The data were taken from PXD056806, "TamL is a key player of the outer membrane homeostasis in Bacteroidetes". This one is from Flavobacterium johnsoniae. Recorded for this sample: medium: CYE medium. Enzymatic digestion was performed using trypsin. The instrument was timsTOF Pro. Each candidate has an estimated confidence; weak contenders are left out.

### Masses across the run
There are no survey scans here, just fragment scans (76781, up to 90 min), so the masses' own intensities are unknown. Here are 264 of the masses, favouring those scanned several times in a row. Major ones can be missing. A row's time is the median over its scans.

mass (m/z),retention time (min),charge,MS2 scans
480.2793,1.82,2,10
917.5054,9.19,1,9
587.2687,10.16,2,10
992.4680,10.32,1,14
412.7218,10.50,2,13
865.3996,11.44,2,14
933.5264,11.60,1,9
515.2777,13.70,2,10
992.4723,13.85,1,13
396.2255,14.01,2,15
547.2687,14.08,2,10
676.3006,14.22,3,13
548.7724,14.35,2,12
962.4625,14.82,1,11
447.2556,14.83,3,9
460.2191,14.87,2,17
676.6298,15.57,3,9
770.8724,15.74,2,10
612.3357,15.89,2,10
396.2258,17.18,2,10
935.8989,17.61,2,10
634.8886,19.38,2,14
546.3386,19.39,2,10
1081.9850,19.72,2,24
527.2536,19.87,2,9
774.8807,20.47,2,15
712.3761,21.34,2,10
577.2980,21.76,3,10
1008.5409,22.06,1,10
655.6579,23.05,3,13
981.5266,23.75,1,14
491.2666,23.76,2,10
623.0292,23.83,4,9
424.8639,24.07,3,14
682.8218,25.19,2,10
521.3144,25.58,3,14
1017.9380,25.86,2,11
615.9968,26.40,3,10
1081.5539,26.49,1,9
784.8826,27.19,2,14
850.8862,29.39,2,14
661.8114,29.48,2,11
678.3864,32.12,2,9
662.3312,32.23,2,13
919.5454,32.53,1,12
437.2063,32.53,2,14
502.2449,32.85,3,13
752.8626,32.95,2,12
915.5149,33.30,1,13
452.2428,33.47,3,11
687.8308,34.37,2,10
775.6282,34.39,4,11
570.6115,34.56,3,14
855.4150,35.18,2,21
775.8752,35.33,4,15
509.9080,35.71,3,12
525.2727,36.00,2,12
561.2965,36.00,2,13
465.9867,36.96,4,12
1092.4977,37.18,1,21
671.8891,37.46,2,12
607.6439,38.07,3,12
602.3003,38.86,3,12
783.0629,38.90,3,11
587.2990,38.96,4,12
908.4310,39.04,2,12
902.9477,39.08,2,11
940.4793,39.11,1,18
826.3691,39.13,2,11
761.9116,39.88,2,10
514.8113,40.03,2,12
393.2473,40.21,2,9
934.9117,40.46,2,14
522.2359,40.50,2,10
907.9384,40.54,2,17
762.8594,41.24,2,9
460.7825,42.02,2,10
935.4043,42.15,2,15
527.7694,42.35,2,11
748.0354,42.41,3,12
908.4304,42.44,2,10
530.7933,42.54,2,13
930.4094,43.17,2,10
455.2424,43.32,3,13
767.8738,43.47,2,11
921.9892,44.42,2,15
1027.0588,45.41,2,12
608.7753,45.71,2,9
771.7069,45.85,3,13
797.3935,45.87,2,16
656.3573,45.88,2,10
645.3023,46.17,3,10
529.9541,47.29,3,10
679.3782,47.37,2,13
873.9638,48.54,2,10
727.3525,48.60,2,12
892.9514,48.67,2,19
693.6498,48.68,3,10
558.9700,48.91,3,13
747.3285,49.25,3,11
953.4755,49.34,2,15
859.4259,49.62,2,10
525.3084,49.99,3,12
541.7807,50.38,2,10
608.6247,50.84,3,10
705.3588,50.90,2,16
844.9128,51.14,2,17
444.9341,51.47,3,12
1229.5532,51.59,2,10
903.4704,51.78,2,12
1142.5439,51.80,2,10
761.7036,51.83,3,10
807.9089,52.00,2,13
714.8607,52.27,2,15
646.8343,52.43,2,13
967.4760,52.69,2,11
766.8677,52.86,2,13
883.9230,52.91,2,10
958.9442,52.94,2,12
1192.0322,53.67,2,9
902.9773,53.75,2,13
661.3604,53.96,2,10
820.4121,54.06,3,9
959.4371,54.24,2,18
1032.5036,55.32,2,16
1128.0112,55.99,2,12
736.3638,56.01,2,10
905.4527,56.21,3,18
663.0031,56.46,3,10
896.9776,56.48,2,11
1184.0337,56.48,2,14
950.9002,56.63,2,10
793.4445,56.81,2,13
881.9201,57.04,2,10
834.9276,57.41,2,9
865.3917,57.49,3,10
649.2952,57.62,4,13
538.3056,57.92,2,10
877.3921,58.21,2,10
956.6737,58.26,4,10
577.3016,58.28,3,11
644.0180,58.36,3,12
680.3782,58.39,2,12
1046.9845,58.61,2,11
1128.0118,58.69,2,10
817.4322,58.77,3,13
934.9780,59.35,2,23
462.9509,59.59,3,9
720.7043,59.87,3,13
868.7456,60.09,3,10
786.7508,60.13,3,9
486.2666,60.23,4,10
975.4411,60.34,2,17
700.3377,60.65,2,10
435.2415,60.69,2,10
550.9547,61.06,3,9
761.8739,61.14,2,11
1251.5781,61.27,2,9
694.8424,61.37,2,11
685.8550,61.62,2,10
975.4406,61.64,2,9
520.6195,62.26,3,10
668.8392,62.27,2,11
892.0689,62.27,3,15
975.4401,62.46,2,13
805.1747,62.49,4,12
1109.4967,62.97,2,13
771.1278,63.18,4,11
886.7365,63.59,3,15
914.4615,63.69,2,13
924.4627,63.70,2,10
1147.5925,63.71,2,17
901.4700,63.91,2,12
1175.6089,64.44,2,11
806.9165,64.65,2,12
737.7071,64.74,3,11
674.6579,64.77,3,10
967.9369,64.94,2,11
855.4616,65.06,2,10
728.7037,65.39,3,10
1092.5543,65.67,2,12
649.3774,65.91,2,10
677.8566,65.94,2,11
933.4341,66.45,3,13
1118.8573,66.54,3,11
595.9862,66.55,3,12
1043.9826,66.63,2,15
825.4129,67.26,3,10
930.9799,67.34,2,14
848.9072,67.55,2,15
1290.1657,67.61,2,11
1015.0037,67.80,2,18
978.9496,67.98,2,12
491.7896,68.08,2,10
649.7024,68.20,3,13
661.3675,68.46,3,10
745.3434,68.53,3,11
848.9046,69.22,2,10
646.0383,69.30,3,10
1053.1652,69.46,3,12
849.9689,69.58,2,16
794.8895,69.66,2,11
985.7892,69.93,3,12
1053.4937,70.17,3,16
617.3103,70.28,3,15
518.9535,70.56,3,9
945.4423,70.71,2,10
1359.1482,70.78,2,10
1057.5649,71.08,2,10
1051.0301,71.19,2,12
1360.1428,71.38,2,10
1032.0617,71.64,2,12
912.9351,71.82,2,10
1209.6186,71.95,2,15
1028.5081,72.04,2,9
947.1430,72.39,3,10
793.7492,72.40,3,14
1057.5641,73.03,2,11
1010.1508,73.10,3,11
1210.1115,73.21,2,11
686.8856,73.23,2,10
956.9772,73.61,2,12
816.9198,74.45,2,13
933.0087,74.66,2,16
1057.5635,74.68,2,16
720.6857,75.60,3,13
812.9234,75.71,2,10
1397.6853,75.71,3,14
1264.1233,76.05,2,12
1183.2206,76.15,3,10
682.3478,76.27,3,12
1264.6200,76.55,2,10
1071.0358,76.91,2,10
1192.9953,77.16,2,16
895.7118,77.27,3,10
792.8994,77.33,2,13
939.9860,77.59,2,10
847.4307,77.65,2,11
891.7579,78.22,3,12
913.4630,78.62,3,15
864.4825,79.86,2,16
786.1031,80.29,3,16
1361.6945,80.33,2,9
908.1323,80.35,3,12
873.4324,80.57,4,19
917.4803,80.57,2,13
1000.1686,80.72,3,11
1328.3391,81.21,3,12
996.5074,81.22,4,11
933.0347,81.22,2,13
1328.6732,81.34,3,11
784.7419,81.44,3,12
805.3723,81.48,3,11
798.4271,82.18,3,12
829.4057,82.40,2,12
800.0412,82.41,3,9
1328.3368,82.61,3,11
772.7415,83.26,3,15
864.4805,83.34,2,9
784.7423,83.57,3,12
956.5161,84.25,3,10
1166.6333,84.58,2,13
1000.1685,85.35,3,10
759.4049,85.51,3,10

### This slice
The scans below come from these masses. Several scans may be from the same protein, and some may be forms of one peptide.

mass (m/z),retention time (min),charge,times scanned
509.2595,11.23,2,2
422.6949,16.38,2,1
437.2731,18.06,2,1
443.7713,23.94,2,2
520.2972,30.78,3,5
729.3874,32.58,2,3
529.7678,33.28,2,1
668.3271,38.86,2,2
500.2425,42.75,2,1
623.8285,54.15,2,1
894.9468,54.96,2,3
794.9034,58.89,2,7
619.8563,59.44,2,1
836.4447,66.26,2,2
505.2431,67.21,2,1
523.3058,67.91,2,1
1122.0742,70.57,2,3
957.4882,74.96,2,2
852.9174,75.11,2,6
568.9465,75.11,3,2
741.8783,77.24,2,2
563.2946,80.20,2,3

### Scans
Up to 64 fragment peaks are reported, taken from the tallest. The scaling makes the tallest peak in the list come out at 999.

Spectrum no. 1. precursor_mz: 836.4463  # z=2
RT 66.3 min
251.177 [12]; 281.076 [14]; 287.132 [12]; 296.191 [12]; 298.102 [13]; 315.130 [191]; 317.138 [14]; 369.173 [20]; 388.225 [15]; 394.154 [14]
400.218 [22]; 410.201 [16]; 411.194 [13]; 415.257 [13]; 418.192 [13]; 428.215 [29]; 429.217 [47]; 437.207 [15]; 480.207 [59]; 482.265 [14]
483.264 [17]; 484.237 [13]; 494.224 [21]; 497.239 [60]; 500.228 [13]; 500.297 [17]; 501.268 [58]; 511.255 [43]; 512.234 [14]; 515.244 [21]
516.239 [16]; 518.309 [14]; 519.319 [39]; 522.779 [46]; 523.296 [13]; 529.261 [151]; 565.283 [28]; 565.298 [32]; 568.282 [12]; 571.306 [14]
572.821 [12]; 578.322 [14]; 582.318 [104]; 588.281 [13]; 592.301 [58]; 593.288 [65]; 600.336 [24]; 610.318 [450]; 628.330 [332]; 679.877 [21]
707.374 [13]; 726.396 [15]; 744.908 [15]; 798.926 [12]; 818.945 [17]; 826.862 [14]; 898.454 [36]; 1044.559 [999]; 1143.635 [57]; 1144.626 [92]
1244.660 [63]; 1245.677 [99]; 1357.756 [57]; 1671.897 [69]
Call: GQEITVPGEEITSAIK
Certainty: 90%
Source protein: Surface antigen (D15) (Fjoh_1690, A5FJ90)
Peak assignments:
| m/z | ion |
|---|---|
| 1044.559 | y(10) |
| 610.318 | b(6)-H2O |
| 628.330 | b(6) |
| 315.130 | b(3) |
| 529.261 | b(5) |
| 1244.660 | y(12) |
| 501.268 | a(5) |
| 1357.756 | y(13) |
| 1143.635 | y(11) |
| 522.779 | y(10) 2+ |
| 511.255 | b(5)-H2O |
| 519.319 | y(5) |
| 428.215 | b(4) |
| 600.336 | a(6) |
| 400.218 | a(4) |
| 410.201 | b(4)-H2O |
| 512.234 | b(5)-NH3 |
| 298.102 | b(3)-NH3 |
| 411.194 | b(4)-NH3 |
| 707.374 | b(7)-H2O |
| 287.132 | a(3) |
| 798.926 | y(15)-H2O 2+ |

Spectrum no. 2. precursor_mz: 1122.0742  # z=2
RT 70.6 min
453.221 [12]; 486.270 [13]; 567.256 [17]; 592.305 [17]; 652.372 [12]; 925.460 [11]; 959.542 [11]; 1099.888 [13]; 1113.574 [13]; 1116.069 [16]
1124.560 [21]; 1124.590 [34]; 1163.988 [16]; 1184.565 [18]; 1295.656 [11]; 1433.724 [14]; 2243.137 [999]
Call: SNKGVNPIFPTYGSEFSISAK
Certainty: 60%
Source protein: Surface antigen (D15) (Fjoh_1690, A5FJ90), if the peptide is right
Peak assignments:
| m/z | ion |
|---|---|
| 2243.137 | prec |
| 1113.574 | prec-NH3 2+ |
| 486.270 | b(5) |
| 652.372 | y(6) |
| 925.460 | y(9) |

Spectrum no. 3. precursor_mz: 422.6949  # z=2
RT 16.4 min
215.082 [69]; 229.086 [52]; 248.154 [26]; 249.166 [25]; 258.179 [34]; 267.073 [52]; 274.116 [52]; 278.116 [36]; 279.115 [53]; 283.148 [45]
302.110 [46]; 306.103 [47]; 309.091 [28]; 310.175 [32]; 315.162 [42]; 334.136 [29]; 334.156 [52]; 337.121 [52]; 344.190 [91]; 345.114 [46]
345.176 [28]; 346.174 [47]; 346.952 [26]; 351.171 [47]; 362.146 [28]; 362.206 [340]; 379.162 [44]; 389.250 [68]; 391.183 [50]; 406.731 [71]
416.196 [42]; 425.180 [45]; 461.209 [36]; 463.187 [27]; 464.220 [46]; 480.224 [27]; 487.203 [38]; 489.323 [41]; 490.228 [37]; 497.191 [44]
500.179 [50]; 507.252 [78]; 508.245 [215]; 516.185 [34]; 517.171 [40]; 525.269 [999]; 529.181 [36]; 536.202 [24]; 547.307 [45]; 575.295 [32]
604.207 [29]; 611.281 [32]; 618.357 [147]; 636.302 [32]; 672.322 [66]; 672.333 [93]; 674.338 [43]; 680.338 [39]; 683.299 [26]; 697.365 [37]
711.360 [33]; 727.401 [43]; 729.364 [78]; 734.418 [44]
Call: DGFYNTK
Certainty: 98%
Source protein: Surface antigen (D15) (Fjoh_1690, A5FJ90)
Peak assignments:
| m/z | ion |
|---|---|
| 525.269 | y(4) |
| 362.206 | y(3) |
| 508.245 | y(4)-NH3 |
| 672.333 | y(5) |
| 344.190 | y(3)-H2O |
| 507.252 | y(4)-H2O |
| 729.364 | y(6) |
| 302.110 | b(3)-H2O |
| 425.180 | int FYN |
| 379.162 | int YNT |
| 278.116 | int YN |
| 711.360 | y(6)-H2O |
| 345.176 | y(3)-NH3 |

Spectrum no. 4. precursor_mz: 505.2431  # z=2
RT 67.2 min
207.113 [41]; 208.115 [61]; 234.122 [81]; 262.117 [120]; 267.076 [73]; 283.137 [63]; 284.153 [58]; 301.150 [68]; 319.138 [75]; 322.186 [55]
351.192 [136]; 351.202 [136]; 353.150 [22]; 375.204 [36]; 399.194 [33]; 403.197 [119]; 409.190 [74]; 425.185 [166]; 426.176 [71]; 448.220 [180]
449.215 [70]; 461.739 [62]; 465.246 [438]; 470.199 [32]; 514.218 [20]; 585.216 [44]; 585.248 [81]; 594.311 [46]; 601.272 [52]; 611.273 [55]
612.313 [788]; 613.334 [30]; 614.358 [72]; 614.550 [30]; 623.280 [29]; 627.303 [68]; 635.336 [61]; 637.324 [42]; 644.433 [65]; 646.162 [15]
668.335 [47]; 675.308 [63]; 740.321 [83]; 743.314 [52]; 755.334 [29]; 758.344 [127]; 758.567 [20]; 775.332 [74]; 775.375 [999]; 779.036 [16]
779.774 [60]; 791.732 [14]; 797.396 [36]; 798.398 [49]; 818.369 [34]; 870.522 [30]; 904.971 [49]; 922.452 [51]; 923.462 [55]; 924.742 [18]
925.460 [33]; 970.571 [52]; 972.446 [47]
Call: SFYFNFGK
Certainty: 99%
Source protein: Outer membrane protein beta-barrel domain-containing protein (SAMN05444388_101416, O30487)
Peak assignments:
| m/z | ion |
|---|---|
| 775.375 | y(6) |
| 612.313 | y(5) |
| 465.246 | y(4) |
| 448.220 | y(4)-NH3 |
| 351.202 | y(3) |
| 758.344 | y(6)-NH3 |
| 262.117 | int FN |
| 234.122 | int FN-CO |
| 319.138 | int NFG |
| 409.190 | int FNF |
| 923.462 | y(7) iso1 |
| 922.452 | y(7) |
| 207.113 | a(2) |

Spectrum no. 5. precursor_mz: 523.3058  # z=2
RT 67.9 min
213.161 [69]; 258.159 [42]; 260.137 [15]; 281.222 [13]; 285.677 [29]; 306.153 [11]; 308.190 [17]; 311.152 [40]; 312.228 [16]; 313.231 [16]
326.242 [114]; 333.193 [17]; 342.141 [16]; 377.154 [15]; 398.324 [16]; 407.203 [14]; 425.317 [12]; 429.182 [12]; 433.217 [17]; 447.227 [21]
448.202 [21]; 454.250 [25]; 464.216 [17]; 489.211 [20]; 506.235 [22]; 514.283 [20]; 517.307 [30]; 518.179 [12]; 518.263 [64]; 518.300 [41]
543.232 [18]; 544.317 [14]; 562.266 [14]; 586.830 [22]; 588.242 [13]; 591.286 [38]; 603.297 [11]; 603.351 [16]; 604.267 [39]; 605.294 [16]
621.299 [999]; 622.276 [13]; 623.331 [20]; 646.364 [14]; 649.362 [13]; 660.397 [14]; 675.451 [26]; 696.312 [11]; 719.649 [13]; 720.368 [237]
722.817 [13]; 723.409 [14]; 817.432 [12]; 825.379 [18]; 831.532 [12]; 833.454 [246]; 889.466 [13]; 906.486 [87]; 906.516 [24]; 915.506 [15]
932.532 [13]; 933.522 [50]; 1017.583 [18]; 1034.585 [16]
Call: IVIGFNVAGR
Certainty: 70%
Source protein: Cobalt-zinc-cadmium resistance protein CzcA (SAMN05444388_12021, A0A1M5VV46), if the peptide is right
Peak assignments:
| m/z | ion |
|---|---|
| 833.454 | y(8) |
| 720.368 | y(7) |
| 326.242 | b(3) |
| 213.161 | b(2) |
| 915.506 | y(9)-NH3 |
| 932.532 | y(9) |

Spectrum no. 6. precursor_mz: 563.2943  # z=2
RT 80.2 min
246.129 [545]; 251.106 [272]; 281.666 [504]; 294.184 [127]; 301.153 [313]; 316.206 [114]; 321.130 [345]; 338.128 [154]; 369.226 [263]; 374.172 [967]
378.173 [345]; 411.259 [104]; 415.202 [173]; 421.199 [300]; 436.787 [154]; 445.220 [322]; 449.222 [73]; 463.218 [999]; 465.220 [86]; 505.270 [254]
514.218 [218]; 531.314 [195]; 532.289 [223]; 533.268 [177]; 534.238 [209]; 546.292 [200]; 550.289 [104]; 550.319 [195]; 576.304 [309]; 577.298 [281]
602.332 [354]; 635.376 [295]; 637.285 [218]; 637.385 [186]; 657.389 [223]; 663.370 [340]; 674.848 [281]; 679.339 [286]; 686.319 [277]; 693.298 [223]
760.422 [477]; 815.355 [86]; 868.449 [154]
Call: SYVSIIPFEA
Certainty: 45%
Not ruled out: SYVSILPFEA (confidence 45%)
These differ only by I and L, which have the same mass.
Source protein: Large ribosomal subunit protein bL27 (rpmA, A5FJP6)
Peak assignments under the best match:
| m/z | ion |
|---|---|
| 463.218 | y(4) |
| 374.172 | int PFE |
| 760.422 | b(7) |
| 663.370 | b(6) |
| 576.304 | y(5) |
| 635.376 | a(6) |
| 251.106 | b(2) |
| 411.259 | int SIIP |
| 550.289 | b(5) |

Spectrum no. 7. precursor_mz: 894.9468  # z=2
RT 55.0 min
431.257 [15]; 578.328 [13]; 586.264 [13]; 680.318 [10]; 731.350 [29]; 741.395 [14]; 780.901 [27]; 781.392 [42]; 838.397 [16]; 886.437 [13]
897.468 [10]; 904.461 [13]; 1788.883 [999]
Call: IDVEEGNKYYFGNIK
Certainty: 90%
Source protein: Surface antigen (D15) (Fjoh_1690, A5FJ90)
Peak assignments:
| m/z | ion |
|---|---|
| 1788.883 | prec |
| 731.350 | y(12) 2+ |
| 780.901 | y(13) 2+ |
| 838.397 | y(14) 2+ |
| 431.257 | y(4) |
| 741.395 | y(6) |
| 904.461 | y(7) |
| 578.328 | y(5) |
| 886.437 | prec-NH3 2+ |
| 586.264 | b(5) |

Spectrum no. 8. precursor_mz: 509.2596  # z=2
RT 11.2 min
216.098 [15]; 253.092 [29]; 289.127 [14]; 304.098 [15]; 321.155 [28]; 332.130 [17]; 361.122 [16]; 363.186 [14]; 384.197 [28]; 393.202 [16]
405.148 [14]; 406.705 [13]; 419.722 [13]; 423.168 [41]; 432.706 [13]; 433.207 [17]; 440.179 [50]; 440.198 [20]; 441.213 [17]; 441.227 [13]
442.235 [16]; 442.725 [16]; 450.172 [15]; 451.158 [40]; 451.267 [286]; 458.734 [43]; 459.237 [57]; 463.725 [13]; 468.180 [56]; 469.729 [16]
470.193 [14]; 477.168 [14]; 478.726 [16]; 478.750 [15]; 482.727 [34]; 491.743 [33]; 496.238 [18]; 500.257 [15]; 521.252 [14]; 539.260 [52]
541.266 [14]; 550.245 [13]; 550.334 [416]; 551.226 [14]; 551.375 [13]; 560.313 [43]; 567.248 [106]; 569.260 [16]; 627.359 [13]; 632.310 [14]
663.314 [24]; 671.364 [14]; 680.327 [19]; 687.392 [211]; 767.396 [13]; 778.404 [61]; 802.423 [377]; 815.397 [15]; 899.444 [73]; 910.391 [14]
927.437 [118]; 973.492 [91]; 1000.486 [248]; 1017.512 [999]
Call: TNDHVIYR
Certainty: 99%
Source protein: Surface antigen (D15) (Fjoh_1690, A5FJ90)
Peak assignments:
| m/z | ion |
|---|---|
| 1017.512 | prec |
| 550.334 | y(4) |
| 802.423 | y(6) |
| 451.267 | y(3) |
| 687.392 | y(5) |
| 567.248 | b(5) |
| 899.444 | y(7)-NH3 |
| 468.180 | b(4) |
| 539.260 | a(5) |
| 458.734 | y(7) 2+ |
| 451.158 | b(4)-NH3 |
| 253.092 | int DH |
| 321.155 | y(2)-NH3 |
| 663.314 | b(6)-NH3 |
| 680.327 | b(6) |
| 393.202 | y(6)-NH3 2+ |
| 500.257 | prec-H2O 2+ |
| 450.172 | b(4)-H2O |
| 216.098 | b(2) |

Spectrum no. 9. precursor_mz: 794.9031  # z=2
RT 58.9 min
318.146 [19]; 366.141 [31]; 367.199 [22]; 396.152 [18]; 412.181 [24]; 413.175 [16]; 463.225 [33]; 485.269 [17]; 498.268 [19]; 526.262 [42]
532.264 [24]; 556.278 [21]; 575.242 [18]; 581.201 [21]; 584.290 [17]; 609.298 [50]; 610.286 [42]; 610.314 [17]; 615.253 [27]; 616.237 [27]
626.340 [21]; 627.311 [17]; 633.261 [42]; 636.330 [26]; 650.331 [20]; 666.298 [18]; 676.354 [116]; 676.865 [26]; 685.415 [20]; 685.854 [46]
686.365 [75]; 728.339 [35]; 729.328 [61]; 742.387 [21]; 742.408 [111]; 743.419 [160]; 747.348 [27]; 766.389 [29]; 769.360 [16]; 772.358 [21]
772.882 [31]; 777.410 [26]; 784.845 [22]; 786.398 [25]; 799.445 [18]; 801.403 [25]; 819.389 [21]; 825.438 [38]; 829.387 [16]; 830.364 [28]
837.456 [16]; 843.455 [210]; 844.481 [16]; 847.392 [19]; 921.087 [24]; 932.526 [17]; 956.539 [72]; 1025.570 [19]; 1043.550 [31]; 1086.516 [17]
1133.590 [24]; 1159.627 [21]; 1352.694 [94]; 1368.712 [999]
Call: GYPNNSLTPIIEDR
Certainty: 99%
Source protein: Surface antigen (D15) (Fjoh_1690, A5FJ90)
Peak assignments:
| m/z | ion |
|---|---|
| 1368.712 | y(12) |
| 843.455 | y(7) |
| 742.408 | y(6) |
| 956.539 | y(8) |
| 633.261 | b(6) |
| 526.262 | int PNNSL |
| 825.438 | y(7)-H2O |
| 728.339 | b(7)-H2O |
| 766.389 | y(13) 2+ |
| 830.364 | b(8)-NH3 |
| 615.253 | b(6)-H2O |
| 616.237 | b(6)-NH3 |
| 636.330 | y(11) 2+ |
| 318.146 | b(3) |
| 847.392 | b(8) |
| 1025.570 | y(9)-H2O |
| 627.311 | int PNNSLT |
| 413.175 | int PNNS |
| 829.387 | b(8)-H2O |

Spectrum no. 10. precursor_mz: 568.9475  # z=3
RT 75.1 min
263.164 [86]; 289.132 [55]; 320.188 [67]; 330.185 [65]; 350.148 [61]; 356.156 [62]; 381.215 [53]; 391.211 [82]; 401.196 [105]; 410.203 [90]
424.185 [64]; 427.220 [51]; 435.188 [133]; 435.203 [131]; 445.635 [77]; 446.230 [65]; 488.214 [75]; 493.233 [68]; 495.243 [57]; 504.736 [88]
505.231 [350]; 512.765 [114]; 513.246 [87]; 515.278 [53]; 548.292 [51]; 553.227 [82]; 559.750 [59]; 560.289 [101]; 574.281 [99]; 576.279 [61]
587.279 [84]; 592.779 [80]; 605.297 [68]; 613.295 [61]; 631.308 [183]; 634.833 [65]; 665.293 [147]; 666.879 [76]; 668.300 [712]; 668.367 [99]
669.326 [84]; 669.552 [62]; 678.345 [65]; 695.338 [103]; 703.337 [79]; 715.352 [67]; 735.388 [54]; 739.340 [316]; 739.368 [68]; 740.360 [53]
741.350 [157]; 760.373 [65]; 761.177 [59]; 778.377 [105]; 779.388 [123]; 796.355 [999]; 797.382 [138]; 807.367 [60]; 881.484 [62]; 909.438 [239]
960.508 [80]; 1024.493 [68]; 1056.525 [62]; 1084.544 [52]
Call: TLTEFGFLGAYDQSR
Certainty: 99%
Source protein: Surface antigen (D15) (Fjoh_1690, A5FJ90)
Peak assignments:
| m/z | ion |
|---|---|
| 796.355 | y(7) |
| 668.300 | y(5) |
| 505.231 | y(4) |
| 739.340 | y(6) |
| 909.438 | y(8) |
| 631.308 | b(6)-H2O |
| 435.188 | int TEFG |
| 778.377 | b(7)-H2O |
| 695.338 | y(12) 2+ |
| 574.281 | b(5)-H2O |
| 488.214 | y(4)-NH3 |
| 1056.525 | y(9) |
| 427.220 | b(4)-H2O |

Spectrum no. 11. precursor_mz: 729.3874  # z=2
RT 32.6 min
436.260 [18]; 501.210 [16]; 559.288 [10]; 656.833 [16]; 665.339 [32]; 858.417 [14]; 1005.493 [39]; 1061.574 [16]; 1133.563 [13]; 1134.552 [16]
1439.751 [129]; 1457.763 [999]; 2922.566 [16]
Call: KPVQFSSSISYSK
Certainty: 90%
Source protein: Surface antigen (D15) (Fjoh_1690, A5FJ90)
Peak assignments:
| m/z | ion |
|---|---|
| 1457.763 | prec |
| 1005.493 | y(9) |
| 665.339 | y(12) 2+ |
| 436.260 | b(4)-NH3 |
| 656.833 | y(12)-NH3 2+ |
| 1061.574 | b(10) |
| 858.417 | y(8) |
| 1133.563 | y(10) |

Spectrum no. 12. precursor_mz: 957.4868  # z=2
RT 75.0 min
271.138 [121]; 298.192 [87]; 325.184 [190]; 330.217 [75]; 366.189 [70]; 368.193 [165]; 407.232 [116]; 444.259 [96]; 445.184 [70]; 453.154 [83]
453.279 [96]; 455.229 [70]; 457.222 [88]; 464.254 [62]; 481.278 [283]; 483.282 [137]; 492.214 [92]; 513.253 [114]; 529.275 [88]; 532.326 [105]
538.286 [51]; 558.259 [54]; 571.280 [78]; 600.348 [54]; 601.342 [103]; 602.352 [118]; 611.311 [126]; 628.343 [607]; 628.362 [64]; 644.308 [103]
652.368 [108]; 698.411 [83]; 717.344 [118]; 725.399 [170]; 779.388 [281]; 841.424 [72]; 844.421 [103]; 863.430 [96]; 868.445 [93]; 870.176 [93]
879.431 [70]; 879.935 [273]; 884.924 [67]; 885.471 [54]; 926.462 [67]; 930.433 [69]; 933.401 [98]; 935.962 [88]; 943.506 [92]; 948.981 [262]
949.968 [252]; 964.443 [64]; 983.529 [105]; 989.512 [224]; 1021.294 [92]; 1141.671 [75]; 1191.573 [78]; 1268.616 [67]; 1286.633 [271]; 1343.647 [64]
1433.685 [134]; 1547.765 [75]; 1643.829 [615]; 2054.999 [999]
Call: GVNPIFPTYGSEFSISAK
Certainty: 99%
Source protein: Surface antigen (D15) (Fjoh_1690, A5FJ90)
Peak assignments:
| m/z | ion |
|---|---|
| 1643.829 | y(15) |
| 628.343 | b(6) |
| 481.278 | b(5) |
| 1286.633 | y(12) |
| 948.981 | prec-NH3 2+ |
| 989.512 | b(9) |
| 325.184 | int NPI |
| 725.399 | b(7) |
| 368.193 | b(4) |
| 1433.685 | y(13) |
| 611.311 | b(6)-NH3 |
| 271.138 | b(3) |
| 717.344 | y(13) 2+ |
| 652.368 | y(6) |
| 453.279 | a(5) |
| 868.445 | y(8) |
| 879.431 | y(16) 2+ |
| 1268.616 | y(12)-H2O |
| 464.254 | b(5)-NH3 |
| 600.348 | a(6) |
Likely co-fragmented peptide: GNWVLTNVSYPGSDYIK, charge 2, m/z 956.98; its peaks: b(4) 457.222, y(4) 538.286, y(7) 779.388, y(12) 1343.647

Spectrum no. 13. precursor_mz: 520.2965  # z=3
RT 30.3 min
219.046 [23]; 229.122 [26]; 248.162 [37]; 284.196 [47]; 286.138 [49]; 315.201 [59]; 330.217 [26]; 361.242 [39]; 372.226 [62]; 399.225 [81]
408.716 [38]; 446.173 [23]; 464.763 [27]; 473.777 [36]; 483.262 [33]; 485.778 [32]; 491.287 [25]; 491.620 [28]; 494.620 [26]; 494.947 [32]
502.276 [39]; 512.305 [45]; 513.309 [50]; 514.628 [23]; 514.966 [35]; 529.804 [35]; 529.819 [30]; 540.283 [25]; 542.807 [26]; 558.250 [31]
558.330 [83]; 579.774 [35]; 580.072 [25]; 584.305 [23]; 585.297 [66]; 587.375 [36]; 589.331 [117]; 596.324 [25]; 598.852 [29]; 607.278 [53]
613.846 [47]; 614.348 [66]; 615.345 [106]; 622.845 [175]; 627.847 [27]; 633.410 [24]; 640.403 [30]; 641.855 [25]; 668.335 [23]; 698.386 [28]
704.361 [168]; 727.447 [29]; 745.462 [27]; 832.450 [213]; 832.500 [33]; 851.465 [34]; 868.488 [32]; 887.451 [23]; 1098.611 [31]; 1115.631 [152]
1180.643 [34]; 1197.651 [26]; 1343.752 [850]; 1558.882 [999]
Call: SKVEGLIKDNNLTK
Certainty: 99%
Source protein: Surface antigen (D15) (Fjoh_1690, A5FJ90)
Peak assignments:
| m/z | ion |
|---|---|
| 1558.882 | prec |
| 1343.752 | y(12) |
| 832.450 | y(7) |
| 622.845 | y(11) 2+ |
| 704.361 | y(6) |
| 1115.631 | y(10) |
| 589.331 | y(5) |
| 558.330 | y(10) 2+ |
| 399.225 | int VEGL |
| 614.348 | b(6) |
| 315.201 | b(3) |
| 286.138 | int VEG |
| 284.196 | int GLI |
| 613.846 | y(11)-H2O 2+ |
| 361.242 | y(3) |
| 248.162 | y(2) |
| 514.966 | prec-NH3 3+ iso1 |
| 1180.643 | b(11)-H2O |
| 483.262 | b(5)-H2O |
| 485.778 | b(9) 2+ |
| 1098.611 | y(10)-NH3 |
| 529.819 | y(9) 2+ |
| 727.447 | b(7) |
| 698.386 | b(13)-NH3 2+ |
| 491.620 | y(13) 3+ iso1 |
| 464.763 | y(8)-NH3 2+ |
| 542.807 | b(10) 2+ |
| 491.287 | y(13) 3+ |
| 514.628 | prec-NH3 3+ |

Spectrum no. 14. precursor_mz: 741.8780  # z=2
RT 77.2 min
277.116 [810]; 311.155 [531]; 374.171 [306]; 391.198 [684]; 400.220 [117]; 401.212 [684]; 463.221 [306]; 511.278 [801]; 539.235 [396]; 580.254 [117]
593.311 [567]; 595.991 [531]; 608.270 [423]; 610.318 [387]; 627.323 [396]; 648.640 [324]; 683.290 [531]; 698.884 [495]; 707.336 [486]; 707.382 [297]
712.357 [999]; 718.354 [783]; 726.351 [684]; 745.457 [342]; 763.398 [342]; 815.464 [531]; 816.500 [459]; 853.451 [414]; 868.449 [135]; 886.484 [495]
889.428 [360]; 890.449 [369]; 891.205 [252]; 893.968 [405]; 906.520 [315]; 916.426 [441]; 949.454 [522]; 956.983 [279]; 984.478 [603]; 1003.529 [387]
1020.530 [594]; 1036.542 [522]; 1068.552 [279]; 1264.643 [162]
Call: DNKSYVSIIPFEA
Certainty: 45%
Not ruled out: DNKSYVSILPFEA (confidence 45%)
These differ only by I and L, which have the same mass.
Source protein: Large ribosomal subunit protein bL27 (rpmA, A5FJP6)
Peak assignments under the best match:
| m/z | ion |
|---|---|
| 1020.530 | b(9) |
| 707.336 | b(6) |
| 608.270 | b(5) |
| 1003.529 | b(9)-NH3 |
| 889.428 | b(8)-H2O |
| 463.221 | y(4) |
| 1264.643 | b(11) |

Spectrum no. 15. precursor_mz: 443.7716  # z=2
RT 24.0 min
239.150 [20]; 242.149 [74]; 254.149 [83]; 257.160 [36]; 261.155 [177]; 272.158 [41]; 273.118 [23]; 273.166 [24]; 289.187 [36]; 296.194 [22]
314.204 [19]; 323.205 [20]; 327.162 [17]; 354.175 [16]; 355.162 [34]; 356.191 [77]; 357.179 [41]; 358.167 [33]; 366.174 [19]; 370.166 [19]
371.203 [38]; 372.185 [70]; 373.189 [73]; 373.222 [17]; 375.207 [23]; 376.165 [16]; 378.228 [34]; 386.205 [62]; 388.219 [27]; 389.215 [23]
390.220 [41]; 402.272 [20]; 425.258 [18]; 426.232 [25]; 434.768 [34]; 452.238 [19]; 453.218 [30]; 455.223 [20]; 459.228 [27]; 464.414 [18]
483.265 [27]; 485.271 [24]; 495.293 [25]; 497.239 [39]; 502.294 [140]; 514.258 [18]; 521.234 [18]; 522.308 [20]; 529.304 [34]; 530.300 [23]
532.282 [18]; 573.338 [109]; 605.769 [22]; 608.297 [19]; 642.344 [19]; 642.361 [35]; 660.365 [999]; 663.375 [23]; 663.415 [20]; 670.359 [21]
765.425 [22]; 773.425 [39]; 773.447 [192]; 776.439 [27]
Call: IISALQNK
Certainty: 99%
Source protein: Large ribosomal subunit protein uL10 (rplJ, A5FIJ1)
Peak assignments:
| m/z | ion |
|---|---|
| 660.365 | y(6) |
| 773.447 | y(7) |
| 261.155 | y(2) |
| 502.294 | y(4) |
| 573.338 | y(5) |
| 254.149 | int ISA-H2O |
| 356.191 | int LQN |
| 242.149 | int LQ |
| 372.185 | y(3)-NH3 |
| 272.158 | int ISA |
| 371.203 | y(3)-H2O |
| 642.361 | y(6)-H2O |
| 378.228 | y(7)-H2O 2+ |
| 434.768 | prec-H2O 2+ |
| 485.271 | y(4)-NH3 |
| 389.215 | y(3) |
| 296.194 | b(3)-H2O |
| 314.204 | b(3) |

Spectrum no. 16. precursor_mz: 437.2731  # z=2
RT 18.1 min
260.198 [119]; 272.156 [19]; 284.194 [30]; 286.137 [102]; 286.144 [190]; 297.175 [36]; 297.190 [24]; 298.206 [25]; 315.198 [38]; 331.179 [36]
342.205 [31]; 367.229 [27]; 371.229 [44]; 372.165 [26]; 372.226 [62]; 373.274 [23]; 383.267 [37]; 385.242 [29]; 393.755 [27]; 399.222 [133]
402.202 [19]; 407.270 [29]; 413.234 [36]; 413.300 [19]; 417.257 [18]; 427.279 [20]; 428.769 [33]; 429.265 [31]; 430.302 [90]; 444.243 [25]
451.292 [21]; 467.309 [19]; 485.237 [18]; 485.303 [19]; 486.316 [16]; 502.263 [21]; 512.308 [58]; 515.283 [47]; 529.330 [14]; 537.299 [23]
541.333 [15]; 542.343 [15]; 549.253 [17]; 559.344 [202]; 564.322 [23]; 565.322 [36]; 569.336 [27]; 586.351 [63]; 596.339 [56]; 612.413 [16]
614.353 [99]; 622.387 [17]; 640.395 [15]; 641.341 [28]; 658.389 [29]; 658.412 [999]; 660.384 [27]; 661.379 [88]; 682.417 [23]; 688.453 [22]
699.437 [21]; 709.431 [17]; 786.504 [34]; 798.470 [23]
Relative to scan 13, the neutral mass is about 685.34 Da lighter. Recurring here: that scan's b(3) and b(6). Shifted by that mass: that scan's y(10) to 430.302 (y(4) here), y(12) to 658.412 (y(6) here).
Call: SKVEGLIK
Certainty: 99%
Source protein: Surface antigen (D15) (Fjoh_1690, A5FJ90)
Peak assignments:
| m/z | ion |
|---|---|
| 658.412 | y(6) |
| 559.344 | y(5) |
| 399.222 | int VEGL |
| 260.198 | y(2) |
| 286.137 | int VEG |
| 614.353 | b(6) |
| 430.302 | y(4) |
| 586.351 | a(6) |
| 596.339 | b(6)-H2O |
| 315.198 | b(3) |
| 786.504 | y(7) |
| 284.194 | int GLI |
| 385.242 | y(7)-NH3 2+ |
| 393.755 | y(7) 2+ |
| 444.243 | b(4) |
| 297.190 | b(3)-H2O |
| 373.274 | y(3) |
| 709.431 | b(7)-H2O |
| 541.333 | y(5)-H2O |
| 640.395 | y(6)-H2O |

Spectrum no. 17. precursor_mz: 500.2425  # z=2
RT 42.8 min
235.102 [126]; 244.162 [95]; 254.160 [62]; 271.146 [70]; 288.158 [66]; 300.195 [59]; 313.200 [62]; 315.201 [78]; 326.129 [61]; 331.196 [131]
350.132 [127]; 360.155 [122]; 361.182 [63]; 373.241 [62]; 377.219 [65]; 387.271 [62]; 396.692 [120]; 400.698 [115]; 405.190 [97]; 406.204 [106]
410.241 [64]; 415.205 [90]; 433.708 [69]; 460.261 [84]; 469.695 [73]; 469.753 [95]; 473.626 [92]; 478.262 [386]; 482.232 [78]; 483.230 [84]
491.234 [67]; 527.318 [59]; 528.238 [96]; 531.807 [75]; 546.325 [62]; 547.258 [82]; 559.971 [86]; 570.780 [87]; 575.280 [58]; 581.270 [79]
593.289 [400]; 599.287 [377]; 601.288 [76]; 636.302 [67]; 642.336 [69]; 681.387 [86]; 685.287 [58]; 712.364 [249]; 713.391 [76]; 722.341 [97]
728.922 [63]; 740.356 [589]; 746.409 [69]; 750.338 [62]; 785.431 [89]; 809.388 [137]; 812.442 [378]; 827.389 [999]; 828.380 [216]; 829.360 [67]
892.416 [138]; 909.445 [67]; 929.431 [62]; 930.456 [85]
Call: ATSFDFSPK
Certainty: 99%
Source protein: Outer membrane protein beta-barrel domain-containing protein (SAMN05444388_101416, O30487)
Peak assignments:
| m/z | ion |
|---|---|
| 827.389 | y(7) |
| 740.356 | y(6) |
| 593.289 | y(5) |
| 478.262 | y(4) |
| 331.196 | y(3) |
| 350.132 | int SFD |
| 405.190 | y(7)-H2O 2+ |
| 722.341 | y(6)-H2O |
| 244.162 | y(2) |
| 491.234 | prec-H2O 2+ |
| 575.280 | y(5)-H2O |

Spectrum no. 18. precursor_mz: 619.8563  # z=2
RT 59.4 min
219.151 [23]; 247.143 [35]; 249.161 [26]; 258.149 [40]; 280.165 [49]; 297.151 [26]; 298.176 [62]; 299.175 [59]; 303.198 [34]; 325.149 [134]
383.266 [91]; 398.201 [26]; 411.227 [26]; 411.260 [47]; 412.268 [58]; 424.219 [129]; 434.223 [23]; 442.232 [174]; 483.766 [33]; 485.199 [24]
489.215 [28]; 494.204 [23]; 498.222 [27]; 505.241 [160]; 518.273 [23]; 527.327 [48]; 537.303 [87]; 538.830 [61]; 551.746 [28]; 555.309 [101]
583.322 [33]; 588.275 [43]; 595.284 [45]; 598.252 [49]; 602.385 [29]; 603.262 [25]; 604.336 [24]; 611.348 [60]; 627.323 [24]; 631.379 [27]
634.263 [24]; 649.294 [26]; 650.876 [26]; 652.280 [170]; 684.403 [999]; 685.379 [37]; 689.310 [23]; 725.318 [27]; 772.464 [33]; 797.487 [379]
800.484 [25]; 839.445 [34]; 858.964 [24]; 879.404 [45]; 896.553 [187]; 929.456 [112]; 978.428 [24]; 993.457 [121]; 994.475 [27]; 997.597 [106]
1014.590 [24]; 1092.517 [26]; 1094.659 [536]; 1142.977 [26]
Call: GSPTVIPAEVIR
Certainty: 90%
Source protein: Fused isobutyryl-CoA mutase (icmF, A5FHG1)
Peak assignments:
| m/z | ion |
|---|---|
| 684.403 | y(6) |
| 1094.659 | y(10) |
| 797.487 | y(7) |
| 896.553 | y(8) |
| 442.232 | b(5) |
| 325.149 | b(4)-H2O |
| 424.219 | b(5)-H2O |
| 997.597 | y(9) |
| 555.309 | b(6) |
| 537.303 | b(6)-H2O |
| 298.176 | int PTV |
| 538.830 | y(10)-H2O 2+ |
| 611.348 | prec-NH3 2+ |
| 280.165 | int PTV-H2O |
| 411.260 | int PTVI |

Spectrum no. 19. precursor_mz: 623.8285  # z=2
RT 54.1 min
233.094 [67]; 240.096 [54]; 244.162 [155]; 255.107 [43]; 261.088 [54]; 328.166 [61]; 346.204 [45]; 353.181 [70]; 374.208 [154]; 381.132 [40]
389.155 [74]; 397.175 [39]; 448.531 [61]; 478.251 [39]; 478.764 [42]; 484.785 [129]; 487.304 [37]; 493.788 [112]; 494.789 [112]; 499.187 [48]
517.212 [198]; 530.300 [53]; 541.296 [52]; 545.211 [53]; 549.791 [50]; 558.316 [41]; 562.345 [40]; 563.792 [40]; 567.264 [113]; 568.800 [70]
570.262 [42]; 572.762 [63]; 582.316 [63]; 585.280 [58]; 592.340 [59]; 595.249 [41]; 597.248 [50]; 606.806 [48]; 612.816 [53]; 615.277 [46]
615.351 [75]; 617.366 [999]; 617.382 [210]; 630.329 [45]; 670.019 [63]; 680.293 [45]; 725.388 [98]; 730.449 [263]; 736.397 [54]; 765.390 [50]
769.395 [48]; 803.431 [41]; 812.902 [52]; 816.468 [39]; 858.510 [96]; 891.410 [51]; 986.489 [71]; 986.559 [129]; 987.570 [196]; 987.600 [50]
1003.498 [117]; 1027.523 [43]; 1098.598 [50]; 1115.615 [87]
Call: MEQQIPYIPK
Certainty: 99%
Source protein: Fused isobutyryl-CoA mutase (icmF, A5FHG1)
Peak assignments:
| m/z | ion |
|---|---|
| 617.366 | y(5) |
| 730.449 | y(6) |
| 517.212 | b(4) |
| 244.162 | y(2) |
| 374.208 | int IPY |
| 986.559 | y(8) |
| 1003.498 | b(8) |
| 493.788 | y(8) 2+ |
| 858.510 | y(7) |
| 1115.615 | y(9) |
| 389.155 | b(3) |
| 233.094 | a(2) |
| 261.088 | b(2) |
| 549.791 | y(9)-NH3 2+ |
| 1098.598 | y(9)-NH3 |
| 499.187 | b(4)-H2O |
| 558.316 | y(9) 2+ |

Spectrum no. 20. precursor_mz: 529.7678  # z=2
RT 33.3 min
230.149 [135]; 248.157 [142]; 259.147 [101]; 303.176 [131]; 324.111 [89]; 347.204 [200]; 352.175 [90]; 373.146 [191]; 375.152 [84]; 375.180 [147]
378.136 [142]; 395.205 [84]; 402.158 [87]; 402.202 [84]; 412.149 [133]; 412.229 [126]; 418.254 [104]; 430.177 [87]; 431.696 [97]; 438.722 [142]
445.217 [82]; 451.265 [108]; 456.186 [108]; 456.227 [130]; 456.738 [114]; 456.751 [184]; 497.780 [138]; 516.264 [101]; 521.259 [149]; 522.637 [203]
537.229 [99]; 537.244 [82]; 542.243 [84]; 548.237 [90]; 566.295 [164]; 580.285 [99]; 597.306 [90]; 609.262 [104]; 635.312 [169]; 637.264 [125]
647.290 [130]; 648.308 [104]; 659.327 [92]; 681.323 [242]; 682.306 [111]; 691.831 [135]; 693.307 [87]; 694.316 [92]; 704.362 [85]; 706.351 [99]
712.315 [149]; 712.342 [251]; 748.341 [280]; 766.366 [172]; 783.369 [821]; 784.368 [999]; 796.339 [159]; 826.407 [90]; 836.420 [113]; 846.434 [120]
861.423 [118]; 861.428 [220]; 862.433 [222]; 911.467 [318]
Call: FKADWYTK
Certainty: 99%
Source protein: Surface antigen (D15) (Fjoh_1690, A5FJ90)
Peak assignments:
| m/z | ion |
|---|---|
| 783.369 | y(6) |
| 911.467 | y(7) |
| 712.342 | y(5) |
| 347.204 | b(3) |
| 373.146 | int ADW |
| 521.259 | prec-NH3 2+ |
| 248.157 | y(2) |
| 230.149 | y(2)-H2O |
| 456.227 | y(7) 2+ |
| 648.308 | b(5) |
| 259.147 | b(2)-NH3 |
| 580.285 | y(4)-NH3 |
| 694.316 | y(5)-H2O |
| 597.306 | y(4) |
| 445.217 | b(4)-NH3 |

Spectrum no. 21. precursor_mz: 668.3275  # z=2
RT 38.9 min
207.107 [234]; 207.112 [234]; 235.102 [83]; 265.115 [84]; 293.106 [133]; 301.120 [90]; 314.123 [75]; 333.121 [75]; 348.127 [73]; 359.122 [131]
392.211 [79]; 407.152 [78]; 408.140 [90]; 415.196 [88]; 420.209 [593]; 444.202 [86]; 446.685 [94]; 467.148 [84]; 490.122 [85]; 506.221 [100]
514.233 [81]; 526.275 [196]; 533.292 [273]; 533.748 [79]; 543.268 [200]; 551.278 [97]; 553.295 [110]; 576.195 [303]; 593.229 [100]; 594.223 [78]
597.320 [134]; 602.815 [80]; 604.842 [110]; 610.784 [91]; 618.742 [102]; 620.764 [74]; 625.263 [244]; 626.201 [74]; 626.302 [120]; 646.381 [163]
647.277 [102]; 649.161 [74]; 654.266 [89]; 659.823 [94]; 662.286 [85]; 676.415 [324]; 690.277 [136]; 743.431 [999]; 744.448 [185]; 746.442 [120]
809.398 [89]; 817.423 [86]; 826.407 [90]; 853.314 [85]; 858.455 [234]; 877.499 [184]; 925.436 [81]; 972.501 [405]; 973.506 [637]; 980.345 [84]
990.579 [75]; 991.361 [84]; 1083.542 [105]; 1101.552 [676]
Call: AYENDPLISDAK
Certainty: 99%
Source protein: Outer membrane protein beta-barrel domain-containing protein (SAMN05444388_101416, O30487)
Peak assignments:
| m/z | ion |
|---|---|
| 743.431 | y(7) |
| 1101.552 | y(10) |
| 420.209 | y(4) |
| 972.501 | y(9) |
| 576.195 | b(5)-NH3 |
| 533.292 | y(5) |
| 207.112 | a(2) |
| 858.455 | y(8) |
| 646.381 | y(6) |
| 690.277 | b(6) |
| 359.122 | int END |
| 1083.542 | y(10)-H2O |
| 593.229 | b(5) |
| 551.278 | y(10) 2+ |
| 659.823 | prec-NH3 2+ |

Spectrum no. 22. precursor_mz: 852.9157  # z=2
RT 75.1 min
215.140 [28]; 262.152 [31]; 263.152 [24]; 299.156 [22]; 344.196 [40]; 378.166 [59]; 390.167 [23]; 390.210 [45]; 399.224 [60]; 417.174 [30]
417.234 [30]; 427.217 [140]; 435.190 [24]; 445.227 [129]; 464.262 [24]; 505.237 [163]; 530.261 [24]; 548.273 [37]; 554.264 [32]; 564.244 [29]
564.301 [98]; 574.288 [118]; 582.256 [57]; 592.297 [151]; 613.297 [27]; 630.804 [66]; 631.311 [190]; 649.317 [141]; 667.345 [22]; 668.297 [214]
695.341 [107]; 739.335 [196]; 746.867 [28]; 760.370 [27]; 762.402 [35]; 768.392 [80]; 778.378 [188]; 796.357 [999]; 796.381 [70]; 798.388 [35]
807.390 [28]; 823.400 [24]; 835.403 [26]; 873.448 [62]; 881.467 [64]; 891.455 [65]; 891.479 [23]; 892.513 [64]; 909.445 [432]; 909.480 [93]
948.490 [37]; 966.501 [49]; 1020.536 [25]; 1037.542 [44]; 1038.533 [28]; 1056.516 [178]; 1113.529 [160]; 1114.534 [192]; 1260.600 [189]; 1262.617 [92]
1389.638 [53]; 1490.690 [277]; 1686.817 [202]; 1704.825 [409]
Same neutral mass as scan 10, at another charge and at about the same time. The peaks in common include scan 10's y(4), y(5), y(6), y(7), y(8) and y(9).
Call: TLTEFGFLGAYDQSR
Certainty: 99%
Source protein: Surface antigen (D15) (Fjoh_1690, A5FJ90)
Peak assignments:
| m/z | ion |
|---|---|
| 796.357 | y(7) |
| 909.445 | y(8) |
| 1704.825 | prec |
| 1490.690 | y(13) |
| 668.297 | y(5) |
| 739.335 | y(6) |
| 1114.534 | y(10) iso1 |
| 631.311 | b(6)-H2O |
| 1260.600 | y(11) |
| 778.378 | b(7)-H2O |
| 1056.516 | y(9) |
| 505.237 | y(4) |
| 1113.529 | y(10) |
| 592.297 | b(5) |
| 649.317 | b(6) |
| 427.217 | b(4)-H2O |
| 445.227 | b(4) |
| 574.288 | b(5)-H2O |
| 564.301 | a(5) |
| 909.480 | b(8) |
| 768.392 | a(7) |
| 796.381 | b(7) |
| 630.804 | y(11) 2+ |
| 891.455 | b(8)-H2O |
| 378.166 | int TEF |
| 1389.638 | y(12) |
| 966.501 | b(9) |
| 390.210 | y(3) |
| 1037.542 | b(10) |
| 548.273 | y(10)-H2O 2+ |
| 948.490 | b(9)-H2O |
| 262.152 | y(2) |
| 417.234 | a(4) |
| 215.140 | b(2) |
| 435.190 | int TEFG |
| 390.167 | y(7)-NH3 2+ |

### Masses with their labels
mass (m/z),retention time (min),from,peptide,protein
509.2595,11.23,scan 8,TNDHVIYR,Surface antigen (D15) (A5FJ90)
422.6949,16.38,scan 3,DGFYNTK,Surface antigen (D15) (A5FJ90)
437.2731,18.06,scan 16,SKVEGLIK,Surface antigen (D15) (A5FJ90)
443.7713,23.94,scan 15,IISALQNK,rplJ
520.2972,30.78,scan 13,SKVEGLIKDNNLTK,Surface antigen (D15) (A5FJ90)
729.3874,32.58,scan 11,KPVQFSSSISYSK,Surface antigen (D15) (A5FJ90)
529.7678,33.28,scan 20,FKADWYTK,Surface antigen (D15) (A5FJ90)
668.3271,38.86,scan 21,AYENDPLISDAK,Outer membrane protein beta-barrel domain-containing protein (O30487)
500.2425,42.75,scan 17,ATSFDFSPK,Outer membrane protein beta-barrel domain-containing protein (O30487)
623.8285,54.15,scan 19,MEQQIPYIPK,icmF
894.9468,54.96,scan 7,IDVEEGNKYYFGNIK,Surface antigen (D15) (A5FJ90)
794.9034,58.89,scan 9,GYPNNSLTPIIEDR,Surface antigen (D15) (A5FJ90)
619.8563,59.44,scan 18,GSPTVIPAEVIR,icmF
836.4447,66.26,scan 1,GQEITVPGEEITSAIK,Surface antigen (D15) (A5FJ90)
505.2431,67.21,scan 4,SFYFNFGK,Outer membrane protein beta-barrel domain-containing protein (O30487)
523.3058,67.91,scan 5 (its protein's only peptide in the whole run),IVIGFNVAGR (uncertain),"Cobalt-zinc-cadmium resistance protein CzcA (A0A1M5VV46), if the peptide is right (rests on one peptide)"
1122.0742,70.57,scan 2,SNKGVNPIFPTYGSEFSISAK (uncertain),"Surface antigen (D15) (A5FJ90), if the peptide is right"
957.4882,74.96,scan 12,GVNPIFPTYGSEFSISAK,Surface antigen (D15) (A5FJ90)
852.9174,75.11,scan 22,TLTEFGFLGAYDQSR,Surface antigen (D15) (A5FJ90)
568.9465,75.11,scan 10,TLTEFGFLGAYDQSR,Surface antigen (D15) (A5FJ90)
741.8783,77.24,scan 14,DNKSYVSIIPFEA (I or L uncertain),rpmA
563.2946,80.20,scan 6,SYVSIIPFEA (I or L uncertain),rpmA

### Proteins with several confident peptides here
- Scans 1, 3, 7, 8, 9, 10, 11, 12, 13, 16, 20 and 22: 11 peptides of Surface antigen (D15) (Fjoh_1690, A5FJ90). These scans cover residues 63-78, 124-137, 160-166, 276-290, 385-392, 523-535, 615-632, 721-728, 737-751 and 781-794 of its 900 residues. Scan 2 may belong here too.
- Scans 4, 17 and 21: 3 peptides of Outer membrane protein beta-barrel domain-containing protein (SAMN05444388_101416, O30487). These scans cover residues 45-53, 120-131 and 176-183 of its 193 residues.
- Scans 6 and 14: 2 peptides of Large ribosomal subunit protein bL27 (rpmA, A5FJP6). These scans cover residues 74-86 of its 86 residues.
- Scans 18 and 19: 2 peptides of Fused isobutyryl-CoA mutase (icmF, A5FHG1). These scans cover residues 1-10 and 1063-1074 of its 1146 residues.